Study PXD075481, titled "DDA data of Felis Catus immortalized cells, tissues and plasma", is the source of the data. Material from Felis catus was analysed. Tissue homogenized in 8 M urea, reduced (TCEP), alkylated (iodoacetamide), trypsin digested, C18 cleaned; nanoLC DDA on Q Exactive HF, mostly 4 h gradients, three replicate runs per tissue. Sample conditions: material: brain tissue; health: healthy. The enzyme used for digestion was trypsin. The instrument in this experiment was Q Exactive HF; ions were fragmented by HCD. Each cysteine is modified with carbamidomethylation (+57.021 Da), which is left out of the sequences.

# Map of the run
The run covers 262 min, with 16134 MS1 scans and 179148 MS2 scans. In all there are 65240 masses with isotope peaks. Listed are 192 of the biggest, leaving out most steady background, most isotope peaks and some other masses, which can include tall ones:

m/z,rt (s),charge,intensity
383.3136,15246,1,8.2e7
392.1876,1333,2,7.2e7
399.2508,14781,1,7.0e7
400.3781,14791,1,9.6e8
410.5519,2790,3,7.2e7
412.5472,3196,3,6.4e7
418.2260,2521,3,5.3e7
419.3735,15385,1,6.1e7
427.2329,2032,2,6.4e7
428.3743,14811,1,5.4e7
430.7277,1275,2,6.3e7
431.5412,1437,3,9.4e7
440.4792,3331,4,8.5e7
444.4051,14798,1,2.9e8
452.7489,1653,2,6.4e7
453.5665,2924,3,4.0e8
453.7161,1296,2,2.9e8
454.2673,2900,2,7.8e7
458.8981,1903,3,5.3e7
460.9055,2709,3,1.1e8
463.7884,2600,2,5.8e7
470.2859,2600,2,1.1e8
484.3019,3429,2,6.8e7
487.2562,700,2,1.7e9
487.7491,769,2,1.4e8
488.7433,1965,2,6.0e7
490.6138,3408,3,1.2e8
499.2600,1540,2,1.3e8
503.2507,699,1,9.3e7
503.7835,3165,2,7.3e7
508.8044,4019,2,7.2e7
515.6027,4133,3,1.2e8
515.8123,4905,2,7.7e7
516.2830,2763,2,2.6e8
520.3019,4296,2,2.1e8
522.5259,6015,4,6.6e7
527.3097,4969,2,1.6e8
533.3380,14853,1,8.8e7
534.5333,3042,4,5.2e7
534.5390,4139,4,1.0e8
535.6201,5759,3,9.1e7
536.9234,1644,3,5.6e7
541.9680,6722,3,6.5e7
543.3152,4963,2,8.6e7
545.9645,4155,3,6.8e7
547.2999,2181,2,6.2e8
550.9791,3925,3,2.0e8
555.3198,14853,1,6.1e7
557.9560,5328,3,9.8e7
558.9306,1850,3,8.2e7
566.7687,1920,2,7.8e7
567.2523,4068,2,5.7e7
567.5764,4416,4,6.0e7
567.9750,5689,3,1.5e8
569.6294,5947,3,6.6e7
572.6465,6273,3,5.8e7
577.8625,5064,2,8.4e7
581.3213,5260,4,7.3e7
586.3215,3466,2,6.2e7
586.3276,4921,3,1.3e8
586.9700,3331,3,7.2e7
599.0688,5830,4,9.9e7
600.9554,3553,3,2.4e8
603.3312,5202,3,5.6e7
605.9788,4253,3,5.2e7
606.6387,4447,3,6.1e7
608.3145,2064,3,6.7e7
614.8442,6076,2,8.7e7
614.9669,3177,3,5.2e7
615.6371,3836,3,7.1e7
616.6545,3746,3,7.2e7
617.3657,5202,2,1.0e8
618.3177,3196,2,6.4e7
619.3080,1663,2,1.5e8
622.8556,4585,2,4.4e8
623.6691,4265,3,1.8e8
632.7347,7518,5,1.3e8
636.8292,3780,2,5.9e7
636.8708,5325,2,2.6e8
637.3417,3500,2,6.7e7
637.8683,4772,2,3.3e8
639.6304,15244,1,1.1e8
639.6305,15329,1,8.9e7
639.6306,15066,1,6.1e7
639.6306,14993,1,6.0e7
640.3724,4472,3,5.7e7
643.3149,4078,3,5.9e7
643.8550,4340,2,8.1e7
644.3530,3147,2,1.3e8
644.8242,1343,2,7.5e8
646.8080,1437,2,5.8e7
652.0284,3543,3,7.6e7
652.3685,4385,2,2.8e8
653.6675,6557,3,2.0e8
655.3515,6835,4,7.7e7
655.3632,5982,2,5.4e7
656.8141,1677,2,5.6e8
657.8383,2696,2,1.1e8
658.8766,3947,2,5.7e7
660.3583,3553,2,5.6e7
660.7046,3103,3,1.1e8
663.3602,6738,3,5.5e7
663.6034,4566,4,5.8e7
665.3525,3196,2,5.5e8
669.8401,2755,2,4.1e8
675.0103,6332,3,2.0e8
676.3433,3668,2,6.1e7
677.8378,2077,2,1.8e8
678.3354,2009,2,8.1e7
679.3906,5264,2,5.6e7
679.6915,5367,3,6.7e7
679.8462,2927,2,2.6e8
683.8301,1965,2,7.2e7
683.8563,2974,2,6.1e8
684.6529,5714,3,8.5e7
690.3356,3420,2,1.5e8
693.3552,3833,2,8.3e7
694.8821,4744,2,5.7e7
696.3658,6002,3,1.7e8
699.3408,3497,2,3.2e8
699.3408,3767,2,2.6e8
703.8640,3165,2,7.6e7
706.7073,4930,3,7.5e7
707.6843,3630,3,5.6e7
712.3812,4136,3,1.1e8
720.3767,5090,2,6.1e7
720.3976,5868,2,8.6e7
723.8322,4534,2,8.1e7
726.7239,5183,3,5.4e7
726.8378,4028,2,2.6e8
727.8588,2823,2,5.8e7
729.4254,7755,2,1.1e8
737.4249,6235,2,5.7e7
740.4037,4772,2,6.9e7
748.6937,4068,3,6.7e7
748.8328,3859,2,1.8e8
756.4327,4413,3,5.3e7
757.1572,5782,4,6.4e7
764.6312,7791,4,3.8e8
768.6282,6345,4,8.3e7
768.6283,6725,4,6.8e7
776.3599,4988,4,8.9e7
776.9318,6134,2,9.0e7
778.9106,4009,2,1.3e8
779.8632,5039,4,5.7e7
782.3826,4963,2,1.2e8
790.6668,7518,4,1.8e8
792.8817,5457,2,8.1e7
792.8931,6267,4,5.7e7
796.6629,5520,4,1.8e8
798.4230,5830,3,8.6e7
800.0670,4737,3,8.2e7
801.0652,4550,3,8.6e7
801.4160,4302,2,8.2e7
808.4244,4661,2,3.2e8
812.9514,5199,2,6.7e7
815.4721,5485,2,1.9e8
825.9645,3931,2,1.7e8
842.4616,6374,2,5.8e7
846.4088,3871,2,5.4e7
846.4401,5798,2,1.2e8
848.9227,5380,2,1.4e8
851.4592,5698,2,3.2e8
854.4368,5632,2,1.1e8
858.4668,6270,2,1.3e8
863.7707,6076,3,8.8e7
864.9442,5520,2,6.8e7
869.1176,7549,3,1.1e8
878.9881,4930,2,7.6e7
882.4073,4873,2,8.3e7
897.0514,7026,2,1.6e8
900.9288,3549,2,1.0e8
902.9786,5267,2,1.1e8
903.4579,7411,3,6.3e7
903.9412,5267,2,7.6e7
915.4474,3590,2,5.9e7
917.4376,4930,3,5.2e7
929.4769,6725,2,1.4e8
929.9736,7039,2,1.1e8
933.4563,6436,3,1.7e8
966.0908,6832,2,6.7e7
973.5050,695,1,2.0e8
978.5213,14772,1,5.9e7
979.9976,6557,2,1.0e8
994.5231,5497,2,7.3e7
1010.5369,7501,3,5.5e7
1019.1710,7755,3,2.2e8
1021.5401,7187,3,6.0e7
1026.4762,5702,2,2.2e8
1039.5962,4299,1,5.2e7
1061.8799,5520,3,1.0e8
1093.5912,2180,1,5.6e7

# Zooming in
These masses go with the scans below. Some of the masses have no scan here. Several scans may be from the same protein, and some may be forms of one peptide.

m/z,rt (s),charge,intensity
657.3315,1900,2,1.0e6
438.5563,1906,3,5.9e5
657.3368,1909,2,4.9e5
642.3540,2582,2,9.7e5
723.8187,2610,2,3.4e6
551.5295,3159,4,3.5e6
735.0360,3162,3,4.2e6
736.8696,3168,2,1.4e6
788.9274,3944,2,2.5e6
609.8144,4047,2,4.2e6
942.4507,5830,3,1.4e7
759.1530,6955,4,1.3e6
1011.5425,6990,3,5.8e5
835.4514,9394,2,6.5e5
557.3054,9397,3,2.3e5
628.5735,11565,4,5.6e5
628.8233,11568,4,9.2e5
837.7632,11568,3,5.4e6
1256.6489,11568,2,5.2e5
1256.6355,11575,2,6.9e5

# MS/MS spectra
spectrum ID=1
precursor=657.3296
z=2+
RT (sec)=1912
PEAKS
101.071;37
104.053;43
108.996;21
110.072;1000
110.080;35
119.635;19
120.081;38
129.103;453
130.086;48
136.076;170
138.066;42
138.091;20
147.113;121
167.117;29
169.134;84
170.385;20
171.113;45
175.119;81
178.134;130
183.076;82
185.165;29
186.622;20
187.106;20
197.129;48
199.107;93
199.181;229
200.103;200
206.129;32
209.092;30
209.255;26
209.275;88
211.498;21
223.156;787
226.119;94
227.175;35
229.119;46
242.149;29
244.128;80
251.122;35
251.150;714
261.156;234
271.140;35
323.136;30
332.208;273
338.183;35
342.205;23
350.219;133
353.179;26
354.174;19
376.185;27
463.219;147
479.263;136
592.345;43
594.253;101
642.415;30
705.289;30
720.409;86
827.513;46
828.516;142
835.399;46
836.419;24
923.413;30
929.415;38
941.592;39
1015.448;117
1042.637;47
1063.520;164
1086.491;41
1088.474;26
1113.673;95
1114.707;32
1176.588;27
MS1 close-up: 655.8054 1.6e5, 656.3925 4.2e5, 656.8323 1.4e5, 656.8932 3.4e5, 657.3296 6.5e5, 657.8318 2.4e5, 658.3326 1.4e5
Matched peaks:
m/z 147.113: y1
m/z 261.156: y2
m/z 376.185: y3
m/z 463.219: y4
m/z 594.253: y5
m/z 835.399: y7
m/z 1063.520: y9
m/z 1176.588: y10
m/z 251.150: b2
m/z 350.219: b3
m/z 479.263: b4
m/z 592.345: b5
m/z 720.409: b6
m/z 129.103: y1-H2O
m/z 130.086: y1-NH3
m/z 244.128: y2-NH3
m/z 705.289: y6-NH3
m/z 332.208: b3-H2O
m/z 223.156: a2
m/z 229.119: int. VE
m/z 242.149: int. LQ
m/z 342.205: int. LVE
m/z 101.071: imm Q
m/z 104.053: imm M
m/z 110.072: imm H
Candidate peptides:
1) HLVELQMSDNK (0.99)

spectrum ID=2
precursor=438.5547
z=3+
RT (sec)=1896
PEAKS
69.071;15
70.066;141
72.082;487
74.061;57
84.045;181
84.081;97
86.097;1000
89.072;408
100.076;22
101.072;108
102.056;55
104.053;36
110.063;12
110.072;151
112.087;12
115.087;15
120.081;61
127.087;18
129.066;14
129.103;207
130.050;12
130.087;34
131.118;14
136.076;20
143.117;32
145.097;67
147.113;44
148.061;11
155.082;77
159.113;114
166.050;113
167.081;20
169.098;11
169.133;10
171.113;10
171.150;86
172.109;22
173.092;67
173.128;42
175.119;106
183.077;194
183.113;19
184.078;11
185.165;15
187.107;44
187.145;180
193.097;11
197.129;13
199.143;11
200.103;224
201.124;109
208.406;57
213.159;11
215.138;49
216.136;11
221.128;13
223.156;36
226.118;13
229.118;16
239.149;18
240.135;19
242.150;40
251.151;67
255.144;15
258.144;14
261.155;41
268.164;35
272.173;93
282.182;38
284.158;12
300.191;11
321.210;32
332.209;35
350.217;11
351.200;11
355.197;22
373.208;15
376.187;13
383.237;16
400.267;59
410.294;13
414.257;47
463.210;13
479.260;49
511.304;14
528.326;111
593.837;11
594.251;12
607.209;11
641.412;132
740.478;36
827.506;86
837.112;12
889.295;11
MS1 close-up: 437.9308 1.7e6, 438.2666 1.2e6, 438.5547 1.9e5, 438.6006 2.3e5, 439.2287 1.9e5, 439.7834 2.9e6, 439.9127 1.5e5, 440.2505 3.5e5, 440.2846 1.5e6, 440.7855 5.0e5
The same neutral mass as scan 1, at another charge and at about the same time. The peaks in common include scan 1's b2, b3, b4, y1, y2, y3, y4 and y5.
Matched peaks:
m/z 147.113: y1
m/z 74.061: y1++
m/z 261.155: y2
m/z 376.187: y3
m/z 463.210: y4
m/z 594.251: y5
m/z 251.151: b2
m/z 350.217: b3
m/z 479.260: b4
m/z 240.135: b4++
m/z 129.103: y1-H2O
m/z 130.087: y1-NH3
m/z 332.209: b3-H2O
m/z 223.156: a2
m/z 72.082: imm V
m/z 84.045: imm E-H2O
m/z 84.081: imm K-NH3
m/z 86.097: imm L/I
m/z 101.072: imm Q
m/z 102.056: imm E
m/z 104.053: imm M
m/z 110.072: imm H
Candidate peptides:
1) HLVELQMSDNK (0.99)
Probably mixed in: AQATISVLQKPR (3+, m/z 437.93): y1 175.119, b2 200.103, y2 272.173, y3 400.267, y4 528.326, y5 641.412, y6 740.478, y7 827.506

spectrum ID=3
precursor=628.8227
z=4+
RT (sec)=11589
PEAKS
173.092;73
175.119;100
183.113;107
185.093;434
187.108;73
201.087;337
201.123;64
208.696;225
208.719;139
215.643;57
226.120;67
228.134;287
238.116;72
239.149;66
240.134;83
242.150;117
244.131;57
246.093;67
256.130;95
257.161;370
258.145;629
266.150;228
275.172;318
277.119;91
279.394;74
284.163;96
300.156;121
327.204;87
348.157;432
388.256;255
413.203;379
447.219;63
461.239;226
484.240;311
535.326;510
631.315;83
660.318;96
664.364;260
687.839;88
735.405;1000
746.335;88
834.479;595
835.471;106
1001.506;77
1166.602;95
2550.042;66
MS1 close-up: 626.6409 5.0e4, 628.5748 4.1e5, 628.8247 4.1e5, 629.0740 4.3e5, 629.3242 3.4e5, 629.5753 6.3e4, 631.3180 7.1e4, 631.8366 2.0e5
Matched peaks:
m/z 275.172: y2
m/z 388.256: y3
m/z 535.326: y4
m/z 664.364: y5
m/z 735.405: y6
m/z 834.479: y7
m/z 1166.602: y10
m/z 228.134: b3
m/z 257.161: y2-H2O
m/z 258.145: y2-NH3
m/z 173.092: int. EA-CO
m/z 185.093: int. PS
m/z 187.108: int. SV
m/z 201.087: int. EA
m/z 242.150: int. LQ
m/z 244.131: int. DK
m/z 246.093: int. MN
m/z 256.130: int. APS
m/z 266.150: int. PSV-H2O
m/z 277.119: int. EF
m/z 284.163: int. PSV
m/z 300.156: int. VEA
m/z 348.157: int. EAF
m/z 413.203: int. PSVE
m/z 461.239: int. AEFL
m/z 484.240: int. PSVEA
m/z 631.315: int. PSVEAF
Candidate peptides:
1) GVAPSVEAFDKLMNSMVAEFLQK isolated at M+1 (0.80)
2) GVAPSVEAFDKLMN[Deamidated]SMVAEFLQK (0.10)

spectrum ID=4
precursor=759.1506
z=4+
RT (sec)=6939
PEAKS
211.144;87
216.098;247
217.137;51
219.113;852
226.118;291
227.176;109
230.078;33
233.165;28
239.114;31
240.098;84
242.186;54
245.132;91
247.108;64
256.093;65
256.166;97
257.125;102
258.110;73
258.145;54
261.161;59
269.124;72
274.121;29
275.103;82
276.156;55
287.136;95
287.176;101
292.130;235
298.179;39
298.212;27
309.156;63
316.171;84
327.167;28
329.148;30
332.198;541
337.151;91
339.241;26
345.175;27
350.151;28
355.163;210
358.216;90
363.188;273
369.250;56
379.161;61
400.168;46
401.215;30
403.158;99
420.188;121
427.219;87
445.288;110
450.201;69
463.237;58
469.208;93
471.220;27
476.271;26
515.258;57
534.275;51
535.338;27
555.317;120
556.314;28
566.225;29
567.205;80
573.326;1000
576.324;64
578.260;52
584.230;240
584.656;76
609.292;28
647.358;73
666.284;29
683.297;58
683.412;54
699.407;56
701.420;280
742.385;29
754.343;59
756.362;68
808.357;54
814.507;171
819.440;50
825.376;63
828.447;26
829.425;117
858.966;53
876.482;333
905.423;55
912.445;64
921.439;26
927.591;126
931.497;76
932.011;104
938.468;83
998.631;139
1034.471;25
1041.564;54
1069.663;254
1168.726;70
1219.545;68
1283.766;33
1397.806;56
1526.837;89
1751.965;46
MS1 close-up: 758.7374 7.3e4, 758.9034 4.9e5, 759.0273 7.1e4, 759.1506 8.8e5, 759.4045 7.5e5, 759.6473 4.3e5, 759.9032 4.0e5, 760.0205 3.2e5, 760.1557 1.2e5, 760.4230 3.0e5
Matched peaks:
m/z 276.156: y2
m/z 363.188: y3
m/z 476.271: y4
m/z 573.326: y5
m/z 701.420: y6
m/z 814.507: y7
m/z 927.591: y8
m/z 998.631: y9
m/z 1069.663: y10
m/z 535.338: y10++
m/z 1168.726: y11
m/z 1283.766: y12
m/z 1397.806: y13
m/z 699.407: y13++
m/z 1526.837: y14
m/z 1751.965: y16
m/z 876.482: y16++
m/z 584.656: y16+++
m/z 219.113: b2
m/z 332.198: b3
m/z 445.288: b4
m/z 576.324: b5
m/z 647.358: b6
m/z 258.145: y2-H2O
m/z 345.175: y3-H2O
m/z 555.317: y5-H2O
m/z 683.412: y6-H2O
m/z 819.440: y15-NH3++
m/z 931.497: y17-H2O++
m/z 932.011: y17-NH3++
m/z 211.144: int. PI
m/z 216.098: int. SQ
m/z 217.137: int. LM-CO
m/z 226.118: int. QP
m/z 227.176: int. LL
m/z 230.078: int. ND
m/z 233.165: int. FL-CO
m/z 240.098: int. QE-H2O
m/z 242.186: int. LK
m/z 245.132: int. LM
m/z 256.166: int. AAL
m/z 257.125: int. QQ
m/z 258.110: int. QE
m/z 261.161: int. FL
m/z 269.124: int. ASQ-H2O
m/z 287.136: int. ASQ
m/z 292.130: int. QY
m/z 298.179: int. PIS
m/z 298.212: int. ALL
m/z 316.171: int. LMA
m/z 329.148: int. NDV
m/z 337.151: int. PQE-H2O
m/z 339.241: int. LKP
m/z 355.163: int. PQE
m/z 358.216: int. LLM
m/z 369.250: int. AALL
m/z 379.161: int. SQY
m/z 420.188: int. QYQ
m/z 427.219: int. PISE
m/z 450.201: int. ASQY
m/z 469.208: int. PQEN
m/z 584.230: int. PQEND
m/z 683.297: int. PQENDV
Candidate peptides:
1) AFLLMASQYQQPQENDVAALLKPISEK isolated at M+1 (0.80)
2) AFLLMASQ[Deamidated]YQQPQENDVAALLKPISEK (0.05)
3) AFLLMASQYQ[Deamidated]QPQENDVAALLKPISEK (0.05)
4) AFLLMASQYQQ[Deamidated]PQENDVAALLKPISEK (0.05)

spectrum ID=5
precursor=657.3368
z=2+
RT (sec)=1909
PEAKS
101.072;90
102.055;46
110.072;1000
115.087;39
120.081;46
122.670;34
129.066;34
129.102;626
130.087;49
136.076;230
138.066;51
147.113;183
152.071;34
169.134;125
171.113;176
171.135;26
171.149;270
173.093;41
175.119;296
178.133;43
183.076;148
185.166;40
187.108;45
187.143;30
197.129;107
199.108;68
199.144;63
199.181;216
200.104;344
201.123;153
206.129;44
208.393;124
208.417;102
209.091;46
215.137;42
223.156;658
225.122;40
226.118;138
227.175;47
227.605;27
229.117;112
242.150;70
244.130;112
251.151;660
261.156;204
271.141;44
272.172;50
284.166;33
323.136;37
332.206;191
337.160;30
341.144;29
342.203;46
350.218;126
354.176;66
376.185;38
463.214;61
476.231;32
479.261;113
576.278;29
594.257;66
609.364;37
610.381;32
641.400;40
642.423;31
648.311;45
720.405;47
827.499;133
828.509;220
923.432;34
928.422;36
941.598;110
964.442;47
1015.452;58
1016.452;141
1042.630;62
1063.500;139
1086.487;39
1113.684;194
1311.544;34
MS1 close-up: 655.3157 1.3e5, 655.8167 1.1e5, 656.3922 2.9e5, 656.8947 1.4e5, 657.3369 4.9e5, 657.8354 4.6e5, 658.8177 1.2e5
The same precursor as scan 1 and at about the same time. The peaks in common include scan 1's b4, b6, y1, y2, y3, y4, y5 and y9.
Matched peaks:
m/z 147.113: y1
m/z 261.156: y2
m/z 376.185: y3
m/z 463.214: y4
m/z 594.257: y5
m/z 964.442: y8
m/z 1063.500: y9
m/z 251.151: b2
m/z 350.218: b3
m/z 479.261: b4
m/z 720.405: b6
m/z 129.102: y1-H2O
m/z 130.087: y1-NH3
m/z 244.130: y2-NH3
m/z 332.206: b3-H2O
m/z 223.156: a2
m/z 342.203: int. LVE
m/z 101.072: imm Q
m/z 102.055: imm E
m/z 110.072: imm H
Candidate peptides:
1) HLVELQMSDNK (0.99)

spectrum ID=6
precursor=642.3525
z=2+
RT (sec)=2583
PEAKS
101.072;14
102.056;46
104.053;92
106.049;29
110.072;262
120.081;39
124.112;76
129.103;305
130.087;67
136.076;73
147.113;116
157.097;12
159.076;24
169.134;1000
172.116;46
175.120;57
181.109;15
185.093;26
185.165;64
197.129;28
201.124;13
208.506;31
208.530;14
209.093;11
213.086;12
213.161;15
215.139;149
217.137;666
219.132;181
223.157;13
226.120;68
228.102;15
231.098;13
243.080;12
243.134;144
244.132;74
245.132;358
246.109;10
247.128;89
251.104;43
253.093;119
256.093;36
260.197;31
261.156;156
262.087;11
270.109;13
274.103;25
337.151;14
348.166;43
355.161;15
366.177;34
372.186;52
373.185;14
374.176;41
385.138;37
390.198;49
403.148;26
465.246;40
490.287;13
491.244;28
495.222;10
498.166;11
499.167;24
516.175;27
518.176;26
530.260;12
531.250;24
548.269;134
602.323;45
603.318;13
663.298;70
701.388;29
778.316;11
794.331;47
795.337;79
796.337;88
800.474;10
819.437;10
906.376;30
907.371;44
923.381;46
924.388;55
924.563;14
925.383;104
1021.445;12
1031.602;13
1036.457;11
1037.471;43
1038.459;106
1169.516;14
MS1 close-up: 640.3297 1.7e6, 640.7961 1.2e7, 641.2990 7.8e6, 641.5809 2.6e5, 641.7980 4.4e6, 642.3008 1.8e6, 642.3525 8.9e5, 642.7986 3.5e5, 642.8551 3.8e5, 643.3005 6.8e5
Matched peaks:
m/z 147.113: y1
m/z 260.197: y2
m/z 490.287: y4
m/z 1031.602: y9
m/z 253.093: b2
m/z 366.177: b3
m/z 465.246: b4
m/z 129.103: y1-H2O
m/z 130.087: y1-NH3
m/z 348.166: b3-H2O
m/z 102.056: imm E
m/z 110.072: imm H
Candidate peptides:
1) HDLVISETELK (0.90)
Probably mixed in: LMIEMDGTENK (2+, m/z 640.80): b2 245.132, y2 261.156, y3 390.198, y4 491.244, y5 548.269, y6 663.298, y7 794.331, y8 923.381, y9 1036.457

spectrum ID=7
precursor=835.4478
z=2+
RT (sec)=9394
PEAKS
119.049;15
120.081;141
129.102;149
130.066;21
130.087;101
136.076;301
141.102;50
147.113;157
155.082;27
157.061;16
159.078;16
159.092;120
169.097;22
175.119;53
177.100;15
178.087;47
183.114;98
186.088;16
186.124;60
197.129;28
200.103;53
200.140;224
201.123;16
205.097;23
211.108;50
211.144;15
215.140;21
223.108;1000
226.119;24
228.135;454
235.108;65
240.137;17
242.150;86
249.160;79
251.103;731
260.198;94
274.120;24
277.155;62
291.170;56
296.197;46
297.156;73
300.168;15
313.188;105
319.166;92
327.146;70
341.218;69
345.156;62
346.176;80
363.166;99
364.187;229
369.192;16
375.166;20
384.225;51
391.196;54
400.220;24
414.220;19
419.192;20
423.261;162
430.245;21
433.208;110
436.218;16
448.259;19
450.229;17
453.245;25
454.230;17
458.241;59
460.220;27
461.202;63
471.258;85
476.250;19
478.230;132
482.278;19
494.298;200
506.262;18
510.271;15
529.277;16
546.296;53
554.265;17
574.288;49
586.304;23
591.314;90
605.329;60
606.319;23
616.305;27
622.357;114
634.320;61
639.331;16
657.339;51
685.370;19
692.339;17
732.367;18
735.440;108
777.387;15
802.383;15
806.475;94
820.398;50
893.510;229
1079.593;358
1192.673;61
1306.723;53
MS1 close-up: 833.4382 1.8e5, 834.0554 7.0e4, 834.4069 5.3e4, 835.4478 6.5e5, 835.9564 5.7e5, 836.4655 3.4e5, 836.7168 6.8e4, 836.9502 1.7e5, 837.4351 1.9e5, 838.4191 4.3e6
Matched peaks:
m/z 147.113: y1
m/z 260.198: y2
m/z 423.261: y3
m/z 494.298: y4
m/z 622.357: y5
m/z 735.440: y6
m/z 806.475: y7
m/z 893.510: y8
m/z 1079.593: y9
m/z 1192.673: y10
m/z 1306.723: y11
m/z 251.103: b2
m/z 364.187: b3
m/z 478.230: b4
m/z 591.314: b5
m/z 777.387: b6
m/z 129.102: y1-H2O
m/z 130.087: y1-NH3
m/z 605.329: y5-NH3
m/z 346.176: b3-H2O
m/z 460.220: b4-H2O
m/z 461.202: b4-NH3
m/z 574.288: b5-NH3
m/z 223.108: a2
m/z 159.078: int. SA
m/z 200.103: int. QA
m/z 200.140: int. LN-CO
m/z 228.135: int. LN
m/z 235.108: int. AY
m/z 242.150: int. LQ
m/z 249.160: int. YL-CO
m/z 274.120: int. WS
m/z 277.155: int. YL
m/z 313.188: int. ALQ
m/z 327.146: int. WSA-H2O
m/z 341.218: int. LNI
m/z 345.156: int. WSA
m/z 363.166: int. QAY
m/z 384.225: int. ALQA
m/z 391.196: int. YLN
m/z 400.220: int. SALQ
m/z 458.241: int. IWSA
m/z 476.250: int. LQAY
m/z 136.076: imm Y
m/z 159.092: imm W
Candidate peptides:
1) SYLNIWSALQAYIK (0.99)

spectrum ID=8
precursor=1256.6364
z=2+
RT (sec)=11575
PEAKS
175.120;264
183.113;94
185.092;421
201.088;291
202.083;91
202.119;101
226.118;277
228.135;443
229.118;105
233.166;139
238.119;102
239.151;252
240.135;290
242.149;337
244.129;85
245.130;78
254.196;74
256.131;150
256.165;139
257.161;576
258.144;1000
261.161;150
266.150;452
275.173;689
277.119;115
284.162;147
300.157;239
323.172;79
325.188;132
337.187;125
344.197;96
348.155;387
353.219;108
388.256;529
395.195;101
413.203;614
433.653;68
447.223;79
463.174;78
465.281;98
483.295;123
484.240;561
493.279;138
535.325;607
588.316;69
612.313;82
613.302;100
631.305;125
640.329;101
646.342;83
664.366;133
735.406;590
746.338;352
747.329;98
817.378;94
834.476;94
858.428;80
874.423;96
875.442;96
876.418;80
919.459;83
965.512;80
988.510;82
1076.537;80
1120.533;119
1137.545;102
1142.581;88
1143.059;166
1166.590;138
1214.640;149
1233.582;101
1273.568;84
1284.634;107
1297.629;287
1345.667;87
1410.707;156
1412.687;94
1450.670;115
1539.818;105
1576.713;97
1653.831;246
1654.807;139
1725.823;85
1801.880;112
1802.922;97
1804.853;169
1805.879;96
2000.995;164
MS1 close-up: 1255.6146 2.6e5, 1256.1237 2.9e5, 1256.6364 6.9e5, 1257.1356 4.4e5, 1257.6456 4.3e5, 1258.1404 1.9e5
Matched peaks:
m/z 275.173: y2
m/z 388.256: y3
m/z 535.325: y4
m/z 664.366: y5
m/z 735.406: y6
m/z 834.476: y7
m/z 965.512: y8
m/z 1166.590: y10
m/z 1297.629: y11
m/z 1410.707: y12
m/z 1653.831: y14
m/z 2000.995: y17
m/z 1142.581: y20++
m/z 228.135: b3
m/z 325.188: b4
m/z 640.329: b7
m/z 858.428: b9
m/z 1214.640: b12
m/z 1345.667: b13
m/z 257.161: y2-H2O
m/z 258.144: y2-NH3
m/z 493.279: b6-H2O
m/z 238.119: int. APS-H2O
m/z 256.131: int. APS
m/z 266.150: int. PSV-H2O
m/z 284.162: int. PSV
m/z 300.157: int. VEA
m/z 348.155: int. EAF
m/z 413.203: int. PSVE
m/z 447.223: int. VEAF
m/z 484.240: int. PSVEA
m/z 631.305: int. PSVEAF
Candidate peptides:
1) GVAPSVEAFDKLMNSMVAEFLQK isolated at M+1 (0.99)

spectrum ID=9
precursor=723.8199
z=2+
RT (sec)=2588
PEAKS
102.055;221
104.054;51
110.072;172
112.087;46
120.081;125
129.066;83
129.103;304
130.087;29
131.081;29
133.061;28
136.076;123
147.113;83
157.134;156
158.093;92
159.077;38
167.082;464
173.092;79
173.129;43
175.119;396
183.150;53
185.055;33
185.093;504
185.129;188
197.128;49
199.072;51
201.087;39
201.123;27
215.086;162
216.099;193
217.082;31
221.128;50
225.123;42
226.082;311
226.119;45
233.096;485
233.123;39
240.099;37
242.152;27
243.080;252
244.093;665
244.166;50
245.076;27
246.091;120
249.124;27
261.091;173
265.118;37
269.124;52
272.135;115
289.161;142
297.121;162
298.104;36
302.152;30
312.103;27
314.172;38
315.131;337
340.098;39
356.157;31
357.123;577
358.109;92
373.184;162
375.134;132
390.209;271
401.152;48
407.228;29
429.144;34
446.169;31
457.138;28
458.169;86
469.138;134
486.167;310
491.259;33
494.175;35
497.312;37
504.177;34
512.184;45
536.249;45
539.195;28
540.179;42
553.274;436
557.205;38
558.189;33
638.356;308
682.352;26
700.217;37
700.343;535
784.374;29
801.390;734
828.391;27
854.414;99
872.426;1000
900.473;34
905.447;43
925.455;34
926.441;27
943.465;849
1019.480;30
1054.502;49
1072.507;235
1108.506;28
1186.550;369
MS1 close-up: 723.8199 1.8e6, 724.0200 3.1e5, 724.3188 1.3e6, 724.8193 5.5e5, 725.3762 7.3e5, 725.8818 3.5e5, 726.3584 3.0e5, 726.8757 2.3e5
Matched peaks:
m/z 175.119: y1
m/z 289.161: y2
m/z 390.209: y3
m/z 553.274: y4
m/z 700.343: y5
m/z 801.390: y6
m/z 872.426: y7
m/z 943.465: y8
m/z 1072.507: y9
m/z 1186.550: y10
m/z 261.091: b2
m/z 375.134: b3
m/z 504.177: b4
m/z 158.093: y1-NH3
m/z 272.135: y2-NH3
m/z 373.184: y3-NH3
m/z 536.249: y4-NH3
m/z 854.414: y7-H2O
m/z 925.455: y8-H2O
m/z 926.441: y8-NH3
m/z 1054.502: y9-H2O
m/z 243.080: b2-H2O
m/z 357.123: b3-H2O
m/z 358.109: b3-NH3
m/z 486.167: b4-H2O
m/z 557.205: b5-H2O
m/z 558.189: b5-NH3
m/z 102.055: a1
m/z 233.096: a2
m/z 173.092: int. AT
m/z 201.087: int. EA
m/z 216.099: int. TN
m/z 221.128: int. TF-CO
m/z 226.082: int. NE-H2O
m/z 244.093: int. NE
m/z 246.091: int. MN
m/z 249.124: int. TF
m/z 265.118: int. YT
m/z 297.121: int. NEA-H2O
m/z 315.131: int. NEA
m/z 446.169: int. MNEA
m/z 104.054: imm M
m/z 112.087: imm R-NH3
m/z 120.081: imm F
m/z 136.076: imm Y
Candidate peptides:
1) EMNEAATFYTNR (0.99)
Probably mixed in: AIEINPDSAQPYK (2+, m/z 723.36): y1 147.113, b2 185.129, b3 314.172, y3 407.228, b6 638.356, y9 1019.480

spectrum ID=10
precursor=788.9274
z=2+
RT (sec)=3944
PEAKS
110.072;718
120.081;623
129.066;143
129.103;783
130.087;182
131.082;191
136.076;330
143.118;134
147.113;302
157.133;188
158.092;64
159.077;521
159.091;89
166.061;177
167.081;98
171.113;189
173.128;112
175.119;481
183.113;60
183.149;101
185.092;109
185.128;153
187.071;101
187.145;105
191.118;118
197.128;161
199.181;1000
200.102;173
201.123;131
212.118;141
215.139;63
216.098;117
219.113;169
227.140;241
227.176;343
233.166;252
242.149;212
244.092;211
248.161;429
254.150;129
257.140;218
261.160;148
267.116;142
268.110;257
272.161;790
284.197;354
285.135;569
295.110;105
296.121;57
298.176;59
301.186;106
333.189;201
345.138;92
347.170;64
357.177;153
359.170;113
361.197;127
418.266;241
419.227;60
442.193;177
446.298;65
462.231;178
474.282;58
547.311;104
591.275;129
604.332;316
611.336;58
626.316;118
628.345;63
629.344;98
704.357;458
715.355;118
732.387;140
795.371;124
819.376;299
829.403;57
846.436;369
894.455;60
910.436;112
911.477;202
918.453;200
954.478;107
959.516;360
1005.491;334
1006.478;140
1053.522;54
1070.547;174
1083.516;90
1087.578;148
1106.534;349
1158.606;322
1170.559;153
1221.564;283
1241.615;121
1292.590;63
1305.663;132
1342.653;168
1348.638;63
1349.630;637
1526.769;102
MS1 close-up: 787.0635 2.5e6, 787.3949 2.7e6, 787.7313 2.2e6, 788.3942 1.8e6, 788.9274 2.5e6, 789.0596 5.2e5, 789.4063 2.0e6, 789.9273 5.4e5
Matched peaks:
m/z 147.113: y1
m/z 248.161: y2
m/z 418.266: y4
m/z 547.311: y5
m/z 604.332: y6
m/z 732.387: y7
m/z 846.436: y8
m/z 959.516: y9
m/z 1087.578: y10
m/z 1158.606: y11
m/z 1305.663: y12
m/z 159.077: b2
m/z 272.161: b3
m/z 419.227: b4
m/z 129.103: y1-H2O
m/z 130.087: y1-NH3
m/z 715.355: y7-NH3
m/z 829.403: y8-NH3
m/z 1070.547: y10-NH3
m/z 254.150: b3-H2O
m/z 131.082: a2
m/z 244.092: int. GEG
m/z 347.170: int. FAQ
m/z 357.177: int. GEGI
m/z 120.081: imm F
Candidate peptides:
1) SALFAQLNQGEGITK (0.99)
Probably mixed in: ILGADTSVDLEETGR (2+, m/z 788.40): y1 175.119, b2 227.176, b3 284.197, y3 333.189, y4 462.231, y5 591.275, y6 704.357, y8 918.453, y9 1005.491, y10 1106.534, y11 1221.564, y12 1292.590

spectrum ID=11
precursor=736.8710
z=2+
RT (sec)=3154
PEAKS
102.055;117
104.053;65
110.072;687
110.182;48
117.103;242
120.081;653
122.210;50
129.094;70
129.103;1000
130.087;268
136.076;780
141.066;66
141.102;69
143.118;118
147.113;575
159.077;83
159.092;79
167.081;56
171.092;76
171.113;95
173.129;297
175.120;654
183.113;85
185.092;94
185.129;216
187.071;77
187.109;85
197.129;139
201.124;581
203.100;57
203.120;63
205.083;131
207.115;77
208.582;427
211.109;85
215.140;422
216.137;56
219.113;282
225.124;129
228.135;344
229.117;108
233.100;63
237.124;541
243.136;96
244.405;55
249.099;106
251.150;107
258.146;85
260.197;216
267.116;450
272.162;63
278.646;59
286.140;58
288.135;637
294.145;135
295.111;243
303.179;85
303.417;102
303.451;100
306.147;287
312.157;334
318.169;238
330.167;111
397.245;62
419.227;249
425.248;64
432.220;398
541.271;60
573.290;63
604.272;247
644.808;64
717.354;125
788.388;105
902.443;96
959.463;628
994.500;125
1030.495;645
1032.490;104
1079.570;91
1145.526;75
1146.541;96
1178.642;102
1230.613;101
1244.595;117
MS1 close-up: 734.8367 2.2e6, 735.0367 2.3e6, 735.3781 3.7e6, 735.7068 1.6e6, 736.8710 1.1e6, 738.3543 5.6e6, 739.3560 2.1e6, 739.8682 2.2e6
Matched peaks:
m/z 175.120: y1
m/z 303.179: y3
m/z 432.220: y4
m/z 604.272: y6
m/z 717.354: y7
m/z 788.388: y8
m/z 902.443: y9
m/z 959.463: y10
m/z 1030.495: y11
m/z 1230.613: y13
m/z 243.136: b2
m/z 330.167: b3
m/z 225.124: b2-H2O
m/z 312.157: b3-H2O
m/z 102.055: a1
m/z 215.140: a2
m/z 272.162: int. SLA
m/z 286.140: int. LGD
Candidate peptides:
1) ELSLAGNALGDEGAR (0.99)

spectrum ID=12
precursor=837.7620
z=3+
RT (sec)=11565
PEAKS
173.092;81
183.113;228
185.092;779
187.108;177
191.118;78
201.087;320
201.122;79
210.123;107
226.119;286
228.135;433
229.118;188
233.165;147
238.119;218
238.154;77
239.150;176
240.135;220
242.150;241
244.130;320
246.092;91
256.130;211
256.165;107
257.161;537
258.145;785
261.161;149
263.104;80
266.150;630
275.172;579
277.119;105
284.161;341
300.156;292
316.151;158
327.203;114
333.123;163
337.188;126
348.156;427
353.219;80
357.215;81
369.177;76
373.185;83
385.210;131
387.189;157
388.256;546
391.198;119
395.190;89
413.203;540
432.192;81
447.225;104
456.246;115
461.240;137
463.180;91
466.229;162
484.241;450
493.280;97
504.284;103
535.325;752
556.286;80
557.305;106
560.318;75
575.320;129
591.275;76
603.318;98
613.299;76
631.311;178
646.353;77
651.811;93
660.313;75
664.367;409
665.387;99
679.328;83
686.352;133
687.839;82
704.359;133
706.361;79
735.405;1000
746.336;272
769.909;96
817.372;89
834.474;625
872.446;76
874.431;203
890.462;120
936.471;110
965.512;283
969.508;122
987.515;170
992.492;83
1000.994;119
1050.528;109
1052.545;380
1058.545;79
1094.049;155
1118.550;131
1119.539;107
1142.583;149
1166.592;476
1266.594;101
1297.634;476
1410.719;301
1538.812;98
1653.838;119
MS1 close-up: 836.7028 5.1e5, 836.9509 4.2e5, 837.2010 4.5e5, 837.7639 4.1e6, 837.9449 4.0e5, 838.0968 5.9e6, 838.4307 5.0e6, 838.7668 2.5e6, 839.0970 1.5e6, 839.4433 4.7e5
Matched peaks:
m/z 275.172: y2
m/z 388.256: y3
m/z 535.325: y4
m/z 664.367: y5
m/z 735.405: y6
m/z 834.474: y7
m/z 965.512: y8
m/z 1052.545: y9
m/z 1166.592: y10
m/z 1297.634: y11
m/z 1410.719: y12
m/z 1538.812: y13
m/z 769.909: y13++
m/z 1653.838: y14
m/z 936.471: y16++
m/z 1000.994: y17++
m/z 1050.528: y18++
m/z 1094.049: y19++
m/z 1142.583: y20++
m/z 228.135: b3
m/z 257.161: y2-H2O
m/z 258.145: y2-NH3
m/z 646.353: y5-H2O
m/z 992.492: y17-NH3++
m/z 210.123: b3-H2O
m/z 493.280: b6-H2O
m/z 238.119: int. APS-H2O
m/z 256.130: int. APS
m/z 266.150: int. PSV-H2O
m/z 284.161: int. PSV
m/z 300.156: int. VEA
m/z 316.151: int. SVE
m/z 333.123: int. MNS
m/z 348.156: int. EAF
m/z 357.215: int. DKL
m/z 387.189: int. SVEA
m/z 391.198: int. FDK
m/z 413.203: int. PSVE
m/z 432.192: int. NSMV
m/z 447.225: int. VEAF
m/z 461.240: int. AEFL
m/z 463.180: int. EAFD
m/z 484.241: int. PSVEA
m/z 504.284: int. FDKL
m/z 631.311: int. PSVEAF
Candidate peptides:
1) GVAPSVEAFDKLMNSMVAEFLQK (0.99)

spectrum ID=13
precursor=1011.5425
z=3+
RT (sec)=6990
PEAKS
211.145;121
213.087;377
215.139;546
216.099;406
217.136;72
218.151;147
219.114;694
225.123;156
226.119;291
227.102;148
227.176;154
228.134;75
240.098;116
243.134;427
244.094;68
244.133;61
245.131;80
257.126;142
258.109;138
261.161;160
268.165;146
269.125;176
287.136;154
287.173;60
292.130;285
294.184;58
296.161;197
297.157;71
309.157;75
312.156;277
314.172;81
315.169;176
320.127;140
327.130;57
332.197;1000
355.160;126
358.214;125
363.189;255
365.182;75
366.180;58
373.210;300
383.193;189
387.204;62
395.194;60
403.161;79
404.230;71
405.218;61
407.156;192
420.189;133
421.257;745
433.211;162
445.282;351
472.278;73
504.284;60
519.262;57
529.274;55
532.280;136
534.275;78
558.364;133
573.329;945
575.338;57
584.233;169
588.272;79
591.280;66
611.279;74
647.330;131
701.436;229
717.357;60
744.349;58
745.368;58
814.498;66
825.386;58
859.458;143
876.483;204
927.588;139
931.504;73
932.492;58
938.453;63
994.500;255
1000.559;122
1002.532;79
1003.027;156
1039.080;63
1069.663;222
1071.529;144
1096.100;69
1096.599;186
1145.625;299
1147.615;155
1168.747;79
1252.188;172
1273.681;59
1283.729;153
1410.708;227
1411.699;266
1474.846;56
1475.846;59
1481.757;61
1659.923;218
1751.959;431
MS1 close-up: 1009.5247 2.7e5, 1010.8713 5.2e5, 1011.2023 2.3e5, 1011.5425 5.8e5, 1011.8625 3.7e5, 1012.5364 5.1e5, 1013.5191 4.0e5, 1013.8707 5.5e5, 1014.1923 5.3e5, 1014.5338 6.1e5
Matched peaks:
m/z 363.189: y3
m/z 573.329: y5
m/z 814.498: y7
m/z 927.588: y8
m/z 1069.663: y10
m/z 1751.959: y16
m/z 876.483: y16++
m/z 219.114: b2
m/z 332.197: b3
m/z 445.282: b4
m/z 931.504: y17-H2O++
m/z 269.125: int. ASQ-H2O
m/z 287.136: int. ASQ
m/z 355.160: int. PQE
m/z 358.214: int. LLM
m/z 420.189: int. QYQ
m/z 584.233: int. PQEND
Candidate peptides:
1) AFLLMASQYQQPQENDVAALLKPISEK (0.90)

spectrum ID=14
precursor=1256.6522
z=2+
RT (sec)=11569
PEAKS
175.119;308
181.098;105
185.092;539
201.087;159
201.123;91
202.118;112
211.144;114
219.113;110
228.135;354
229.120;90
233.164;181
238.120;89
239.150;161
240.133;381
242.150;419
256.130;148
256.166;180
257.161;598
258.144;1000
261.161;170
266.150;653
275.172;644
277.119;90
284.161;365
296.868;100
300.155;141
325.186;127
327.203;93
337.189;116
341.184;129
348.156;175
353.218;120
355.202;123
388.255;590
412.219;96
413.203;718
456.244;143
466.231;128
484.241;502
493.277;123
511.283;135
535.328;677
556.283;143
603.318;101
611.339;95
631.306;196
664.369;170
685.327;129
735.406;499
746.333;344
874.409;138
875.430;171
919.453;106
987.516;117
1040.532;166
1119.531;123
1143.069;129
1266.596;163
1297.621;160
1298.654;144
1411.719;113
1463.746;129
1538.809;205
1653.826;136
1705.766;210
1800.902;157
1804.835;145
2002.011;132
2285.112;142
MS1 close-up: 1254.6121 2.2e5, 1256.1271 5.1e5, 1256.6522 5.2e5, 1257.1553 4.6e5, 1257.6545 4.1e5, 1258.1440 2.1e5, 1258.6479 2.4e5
Matched peaks:
m/z 275.172: y2
m/z 388.255: y3
m/z 535.328: y4
m/z 664.369: y5
m/z 735.406: y6
m/z 1297.621: y11
m/z 1538.809: y13
m/z 1653.826: y14
m/z 1800.902: y15
m/z 228.135: b3
m/z 325.186: b4
m/z 412.219: b5
m/z 511.283: b6
m/z 257.161: y2-H2O
m/z 258.144: y2-NH3
m/z 493.277: b6-H2O
m/z 238.120: int. APS-H2O
m/z 256.130: int. APS
m/z 266.150: int. PSV-H2O
m/z 284.161: int. PSV
m/z 300.155: int. VEA
m/z 348.156: int. EAF
m/z 413.203: int. PSVE
m/z 484.241: int. PSVEA
m/z 631.306: int. PSVEAF
Candidate peptides:
1) GVAPSVEAFDKLMNSMVAEFLQK isolated at M+1 (0.99)

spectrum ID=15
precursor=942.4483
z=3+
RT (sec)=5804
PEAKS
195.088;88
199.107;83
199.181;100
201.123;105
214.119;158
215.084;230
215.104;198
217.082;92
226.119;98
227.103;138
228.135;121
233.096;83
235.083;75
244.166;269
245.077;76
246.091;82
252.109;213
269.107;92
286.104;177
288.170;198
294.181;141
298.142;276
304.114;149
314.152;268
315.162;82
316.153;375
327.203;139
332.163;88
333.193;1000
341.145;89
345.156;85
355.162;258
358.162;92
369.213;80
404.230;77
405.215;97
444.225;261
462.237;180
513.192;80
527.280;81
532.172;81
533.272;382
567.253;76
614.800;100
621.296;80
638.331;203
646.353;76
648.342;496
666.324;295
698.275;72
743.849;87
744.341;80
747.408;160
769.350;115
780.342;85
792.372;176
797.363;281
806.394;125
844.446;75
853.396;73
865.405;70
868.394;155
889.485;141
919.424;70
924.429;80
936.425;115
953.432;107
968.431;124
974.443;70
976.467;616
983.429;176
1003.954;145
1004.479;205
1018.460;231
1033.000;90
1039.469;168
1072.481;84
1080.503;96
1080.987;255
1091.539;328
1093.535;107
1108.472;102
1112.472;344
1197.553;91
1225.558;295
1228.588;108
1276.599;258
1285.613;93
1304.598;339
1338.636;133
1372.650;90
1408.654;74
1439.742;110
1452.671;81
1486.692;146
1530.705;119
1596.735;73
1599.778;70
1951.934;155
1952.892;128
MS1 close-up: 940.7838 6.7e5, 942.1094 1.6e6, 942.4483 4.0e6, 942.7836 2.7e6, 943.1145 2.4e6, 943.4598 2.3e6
Matched peaks:
m/z 294.181: y2
m/z 648.342: y5
m/z 747.408: y6
m/z 844.446: y7
m/z 1439.742: y11
m/z 806.394: y13++
m/z 1951.934: y16
m/z 976.467: y16++
m/z 1033.000: y17++
m/z 304.114: b3
m/z 853.396: b15++
m/z 404.230: y3-H2O
m/z 405.215: y3-NH3
m/z 533.272: y4-H2O
m/z 316.153: y5-NH3++
m/z 919.424: y15-NH3++
m/z 286.104: b3-H2O
m/z 532.172: b5-NH3
m/z 1197.553: b11-NH3
m/z 1080.503: b19-H2O++
m/z 1080.987: b19-NH3++
m/z 327.203: int. NVL
m/z 341.145: int. PQD
m/z 355.162: int. PEQ
m/z 513.192: int. PQDGD
Candidate peptides:
1) SSEMNVLIPQDGDYREFPVPEQFK (0.90)
Probably mixed in: VDTVNHMADELINSGHSDAATIAEWK (3+, m/z 942.11): b2 215.104, y2 333.193, y3 462.237, y5 646.353, b6 666.324, b7 797.363, b8 868.394, y8 889.485, b9 983.429, y10 1091.539, b10 1112.472, b11 1225.558, y12 1285.613, b12 1338.636, y13 1372.650, b13 1452.671, y14 1486.692, b15 1596.735, y15 1599.778

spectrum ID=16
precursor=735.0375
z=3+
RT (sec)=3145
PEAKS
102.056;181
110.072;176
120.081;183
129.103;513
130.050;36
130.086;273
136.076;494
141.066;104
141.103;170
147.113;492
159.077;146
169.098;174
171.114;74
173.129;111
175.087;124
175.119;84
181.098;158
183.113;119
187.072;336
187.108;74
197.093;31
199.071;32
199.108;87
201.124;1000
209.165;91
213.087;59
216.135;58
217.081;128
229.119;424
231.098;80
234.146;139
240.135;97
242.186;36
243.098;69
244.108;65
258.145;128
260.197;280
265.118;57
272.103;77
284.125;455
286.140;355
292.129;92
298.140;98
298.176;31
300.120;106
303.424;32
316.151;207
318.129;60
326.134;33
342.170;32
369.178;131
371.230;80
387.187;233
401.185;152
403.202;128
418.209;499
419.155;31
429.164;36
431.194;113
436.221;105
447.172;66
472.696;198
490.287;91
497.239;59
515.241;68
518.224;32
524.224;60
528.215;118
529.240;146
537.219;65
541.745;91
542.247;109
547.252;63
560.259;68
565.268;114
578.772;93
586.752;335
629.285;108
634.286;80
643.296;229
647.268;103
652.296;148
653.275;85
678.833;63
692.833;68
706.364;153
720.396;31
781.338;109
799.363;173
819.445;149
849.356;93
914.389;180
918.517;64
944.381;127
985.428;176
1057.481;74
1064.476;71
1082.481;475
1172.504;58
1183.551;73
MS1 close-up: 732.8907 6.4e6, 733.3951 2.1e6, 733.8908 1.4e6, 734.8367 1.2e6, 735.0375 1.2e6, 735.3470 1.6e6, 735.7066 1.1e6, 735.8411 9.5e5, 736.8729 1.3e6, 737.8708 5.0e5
Relative to scan 6, this peptide measures about 919.40 Da heavier. Recurring here: scan 6's y1, y2 and y4. Moved by the same mass: that scan's b2 to 1172.504 (b9 here).
Matched peaks:
m/z 147.113: y1
m/z 260.197: y2
m/z 490.287: y4
m/z 706.364: y6
m/z 819.445: y7
m/z 918.517: y8
m/z 720.396: y12++
m/z 229.119: b2
m/z 1057.481: b8
m/z 529.240: b8++
m/z 1172.504: b9
m/z 586.752: b9++
m/z 643.296: b10++
m/z 692.833: b11++
m/z 129.103: y1-H2O
m/z 130.086: y1-NH3
m/z 242.186: y2-H2O
m/z 371.230: y3-H2O
m/z 634.286: b10-H2O++
m/z 201.124: a2
m/z 300.120: int. SET-H2O
m/z 318.129: int. SET
m/z 447.172: int. SETE
m/z 524.224: int. DRHD
m/z 102.056: imm E
m/z 110.072: imm H
m/z 136.076: imm Y
Candidate peptides:
1) VEYQEDRHDLVISETELK (0.99)

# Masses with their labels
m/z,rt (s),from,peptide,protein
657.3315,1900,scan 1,HLVELQMSDNK,RNH1
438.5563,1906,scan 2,HLVELQMSDNK,RNH1
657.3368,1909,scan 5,HLVELQMSDNK,RNH1
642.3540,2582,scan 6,HDLVISETELK,CAP2
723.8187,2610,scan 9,EMNEAATFYTNR,CAP2
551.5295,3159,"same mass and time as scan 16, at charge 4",VEYQEDRHDLVISETELK,CAP2
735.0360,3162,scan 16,VEYQEDRHDLVISETELK,CAP2
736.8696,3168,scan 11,ELSLAGNALGDEGAR,RNH1
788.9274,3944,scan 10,SALFAQLNQGEGITK,CAP2
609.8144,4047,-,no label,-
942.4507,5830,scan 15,SSEMNVLIPQDGDYREFPVPEQFK,CAP2
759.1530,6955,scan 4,AFLLMASQYQQPQENDVAALLKPISEK isolated at M+1 (uncertain),CAP2
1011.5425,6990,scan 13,AFLLMASQYQQPQENDVAALLKPISEK,CAP2
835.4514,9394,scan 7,SYLNIWSALQAYIK,CAP2
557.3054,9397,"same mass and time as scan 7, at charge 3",SYLNIWSALQAYIK,CAP2
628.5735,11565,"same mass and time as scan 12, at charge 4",GVAPSVEAFDKLMNSMVAEFLQK,CAP2
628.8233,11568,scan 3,GVAPSVEAFDKLMNSMVAEFLQK isolated at M+1 (uncertain),CAP2
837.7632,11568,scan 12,GVAPSVEAFDKLMNSMVAEFLQK,CAP2
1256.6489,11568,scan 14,GVAPSVEAFDKLMNSMVAEFLQK isolated at M+1,CAP2
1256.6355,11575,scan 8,GVAPSVEAFDKLMNSMVAEFLQK isolated at M+1,CAP2

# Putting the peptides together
- Scans 1, 2, 5 and 11: 2 peptides of Ribonuclease inhibitor (RNH1, A0ABI7W5Q9). These scans cover residues 326-340 and 380-390 of its 499 residues.
- Scans 3, 4, 6, 7, 8, 9, 10, 12, 13, 14, 15 and 16: 8 peptides of Adenylyl cyclase-associated protein (CAP2, A0ABI7YY55). These scans cover residues 157-179, 203-229, 274-285, 303-316, 377-391, 450-467 and 553-576 of its 593 residues.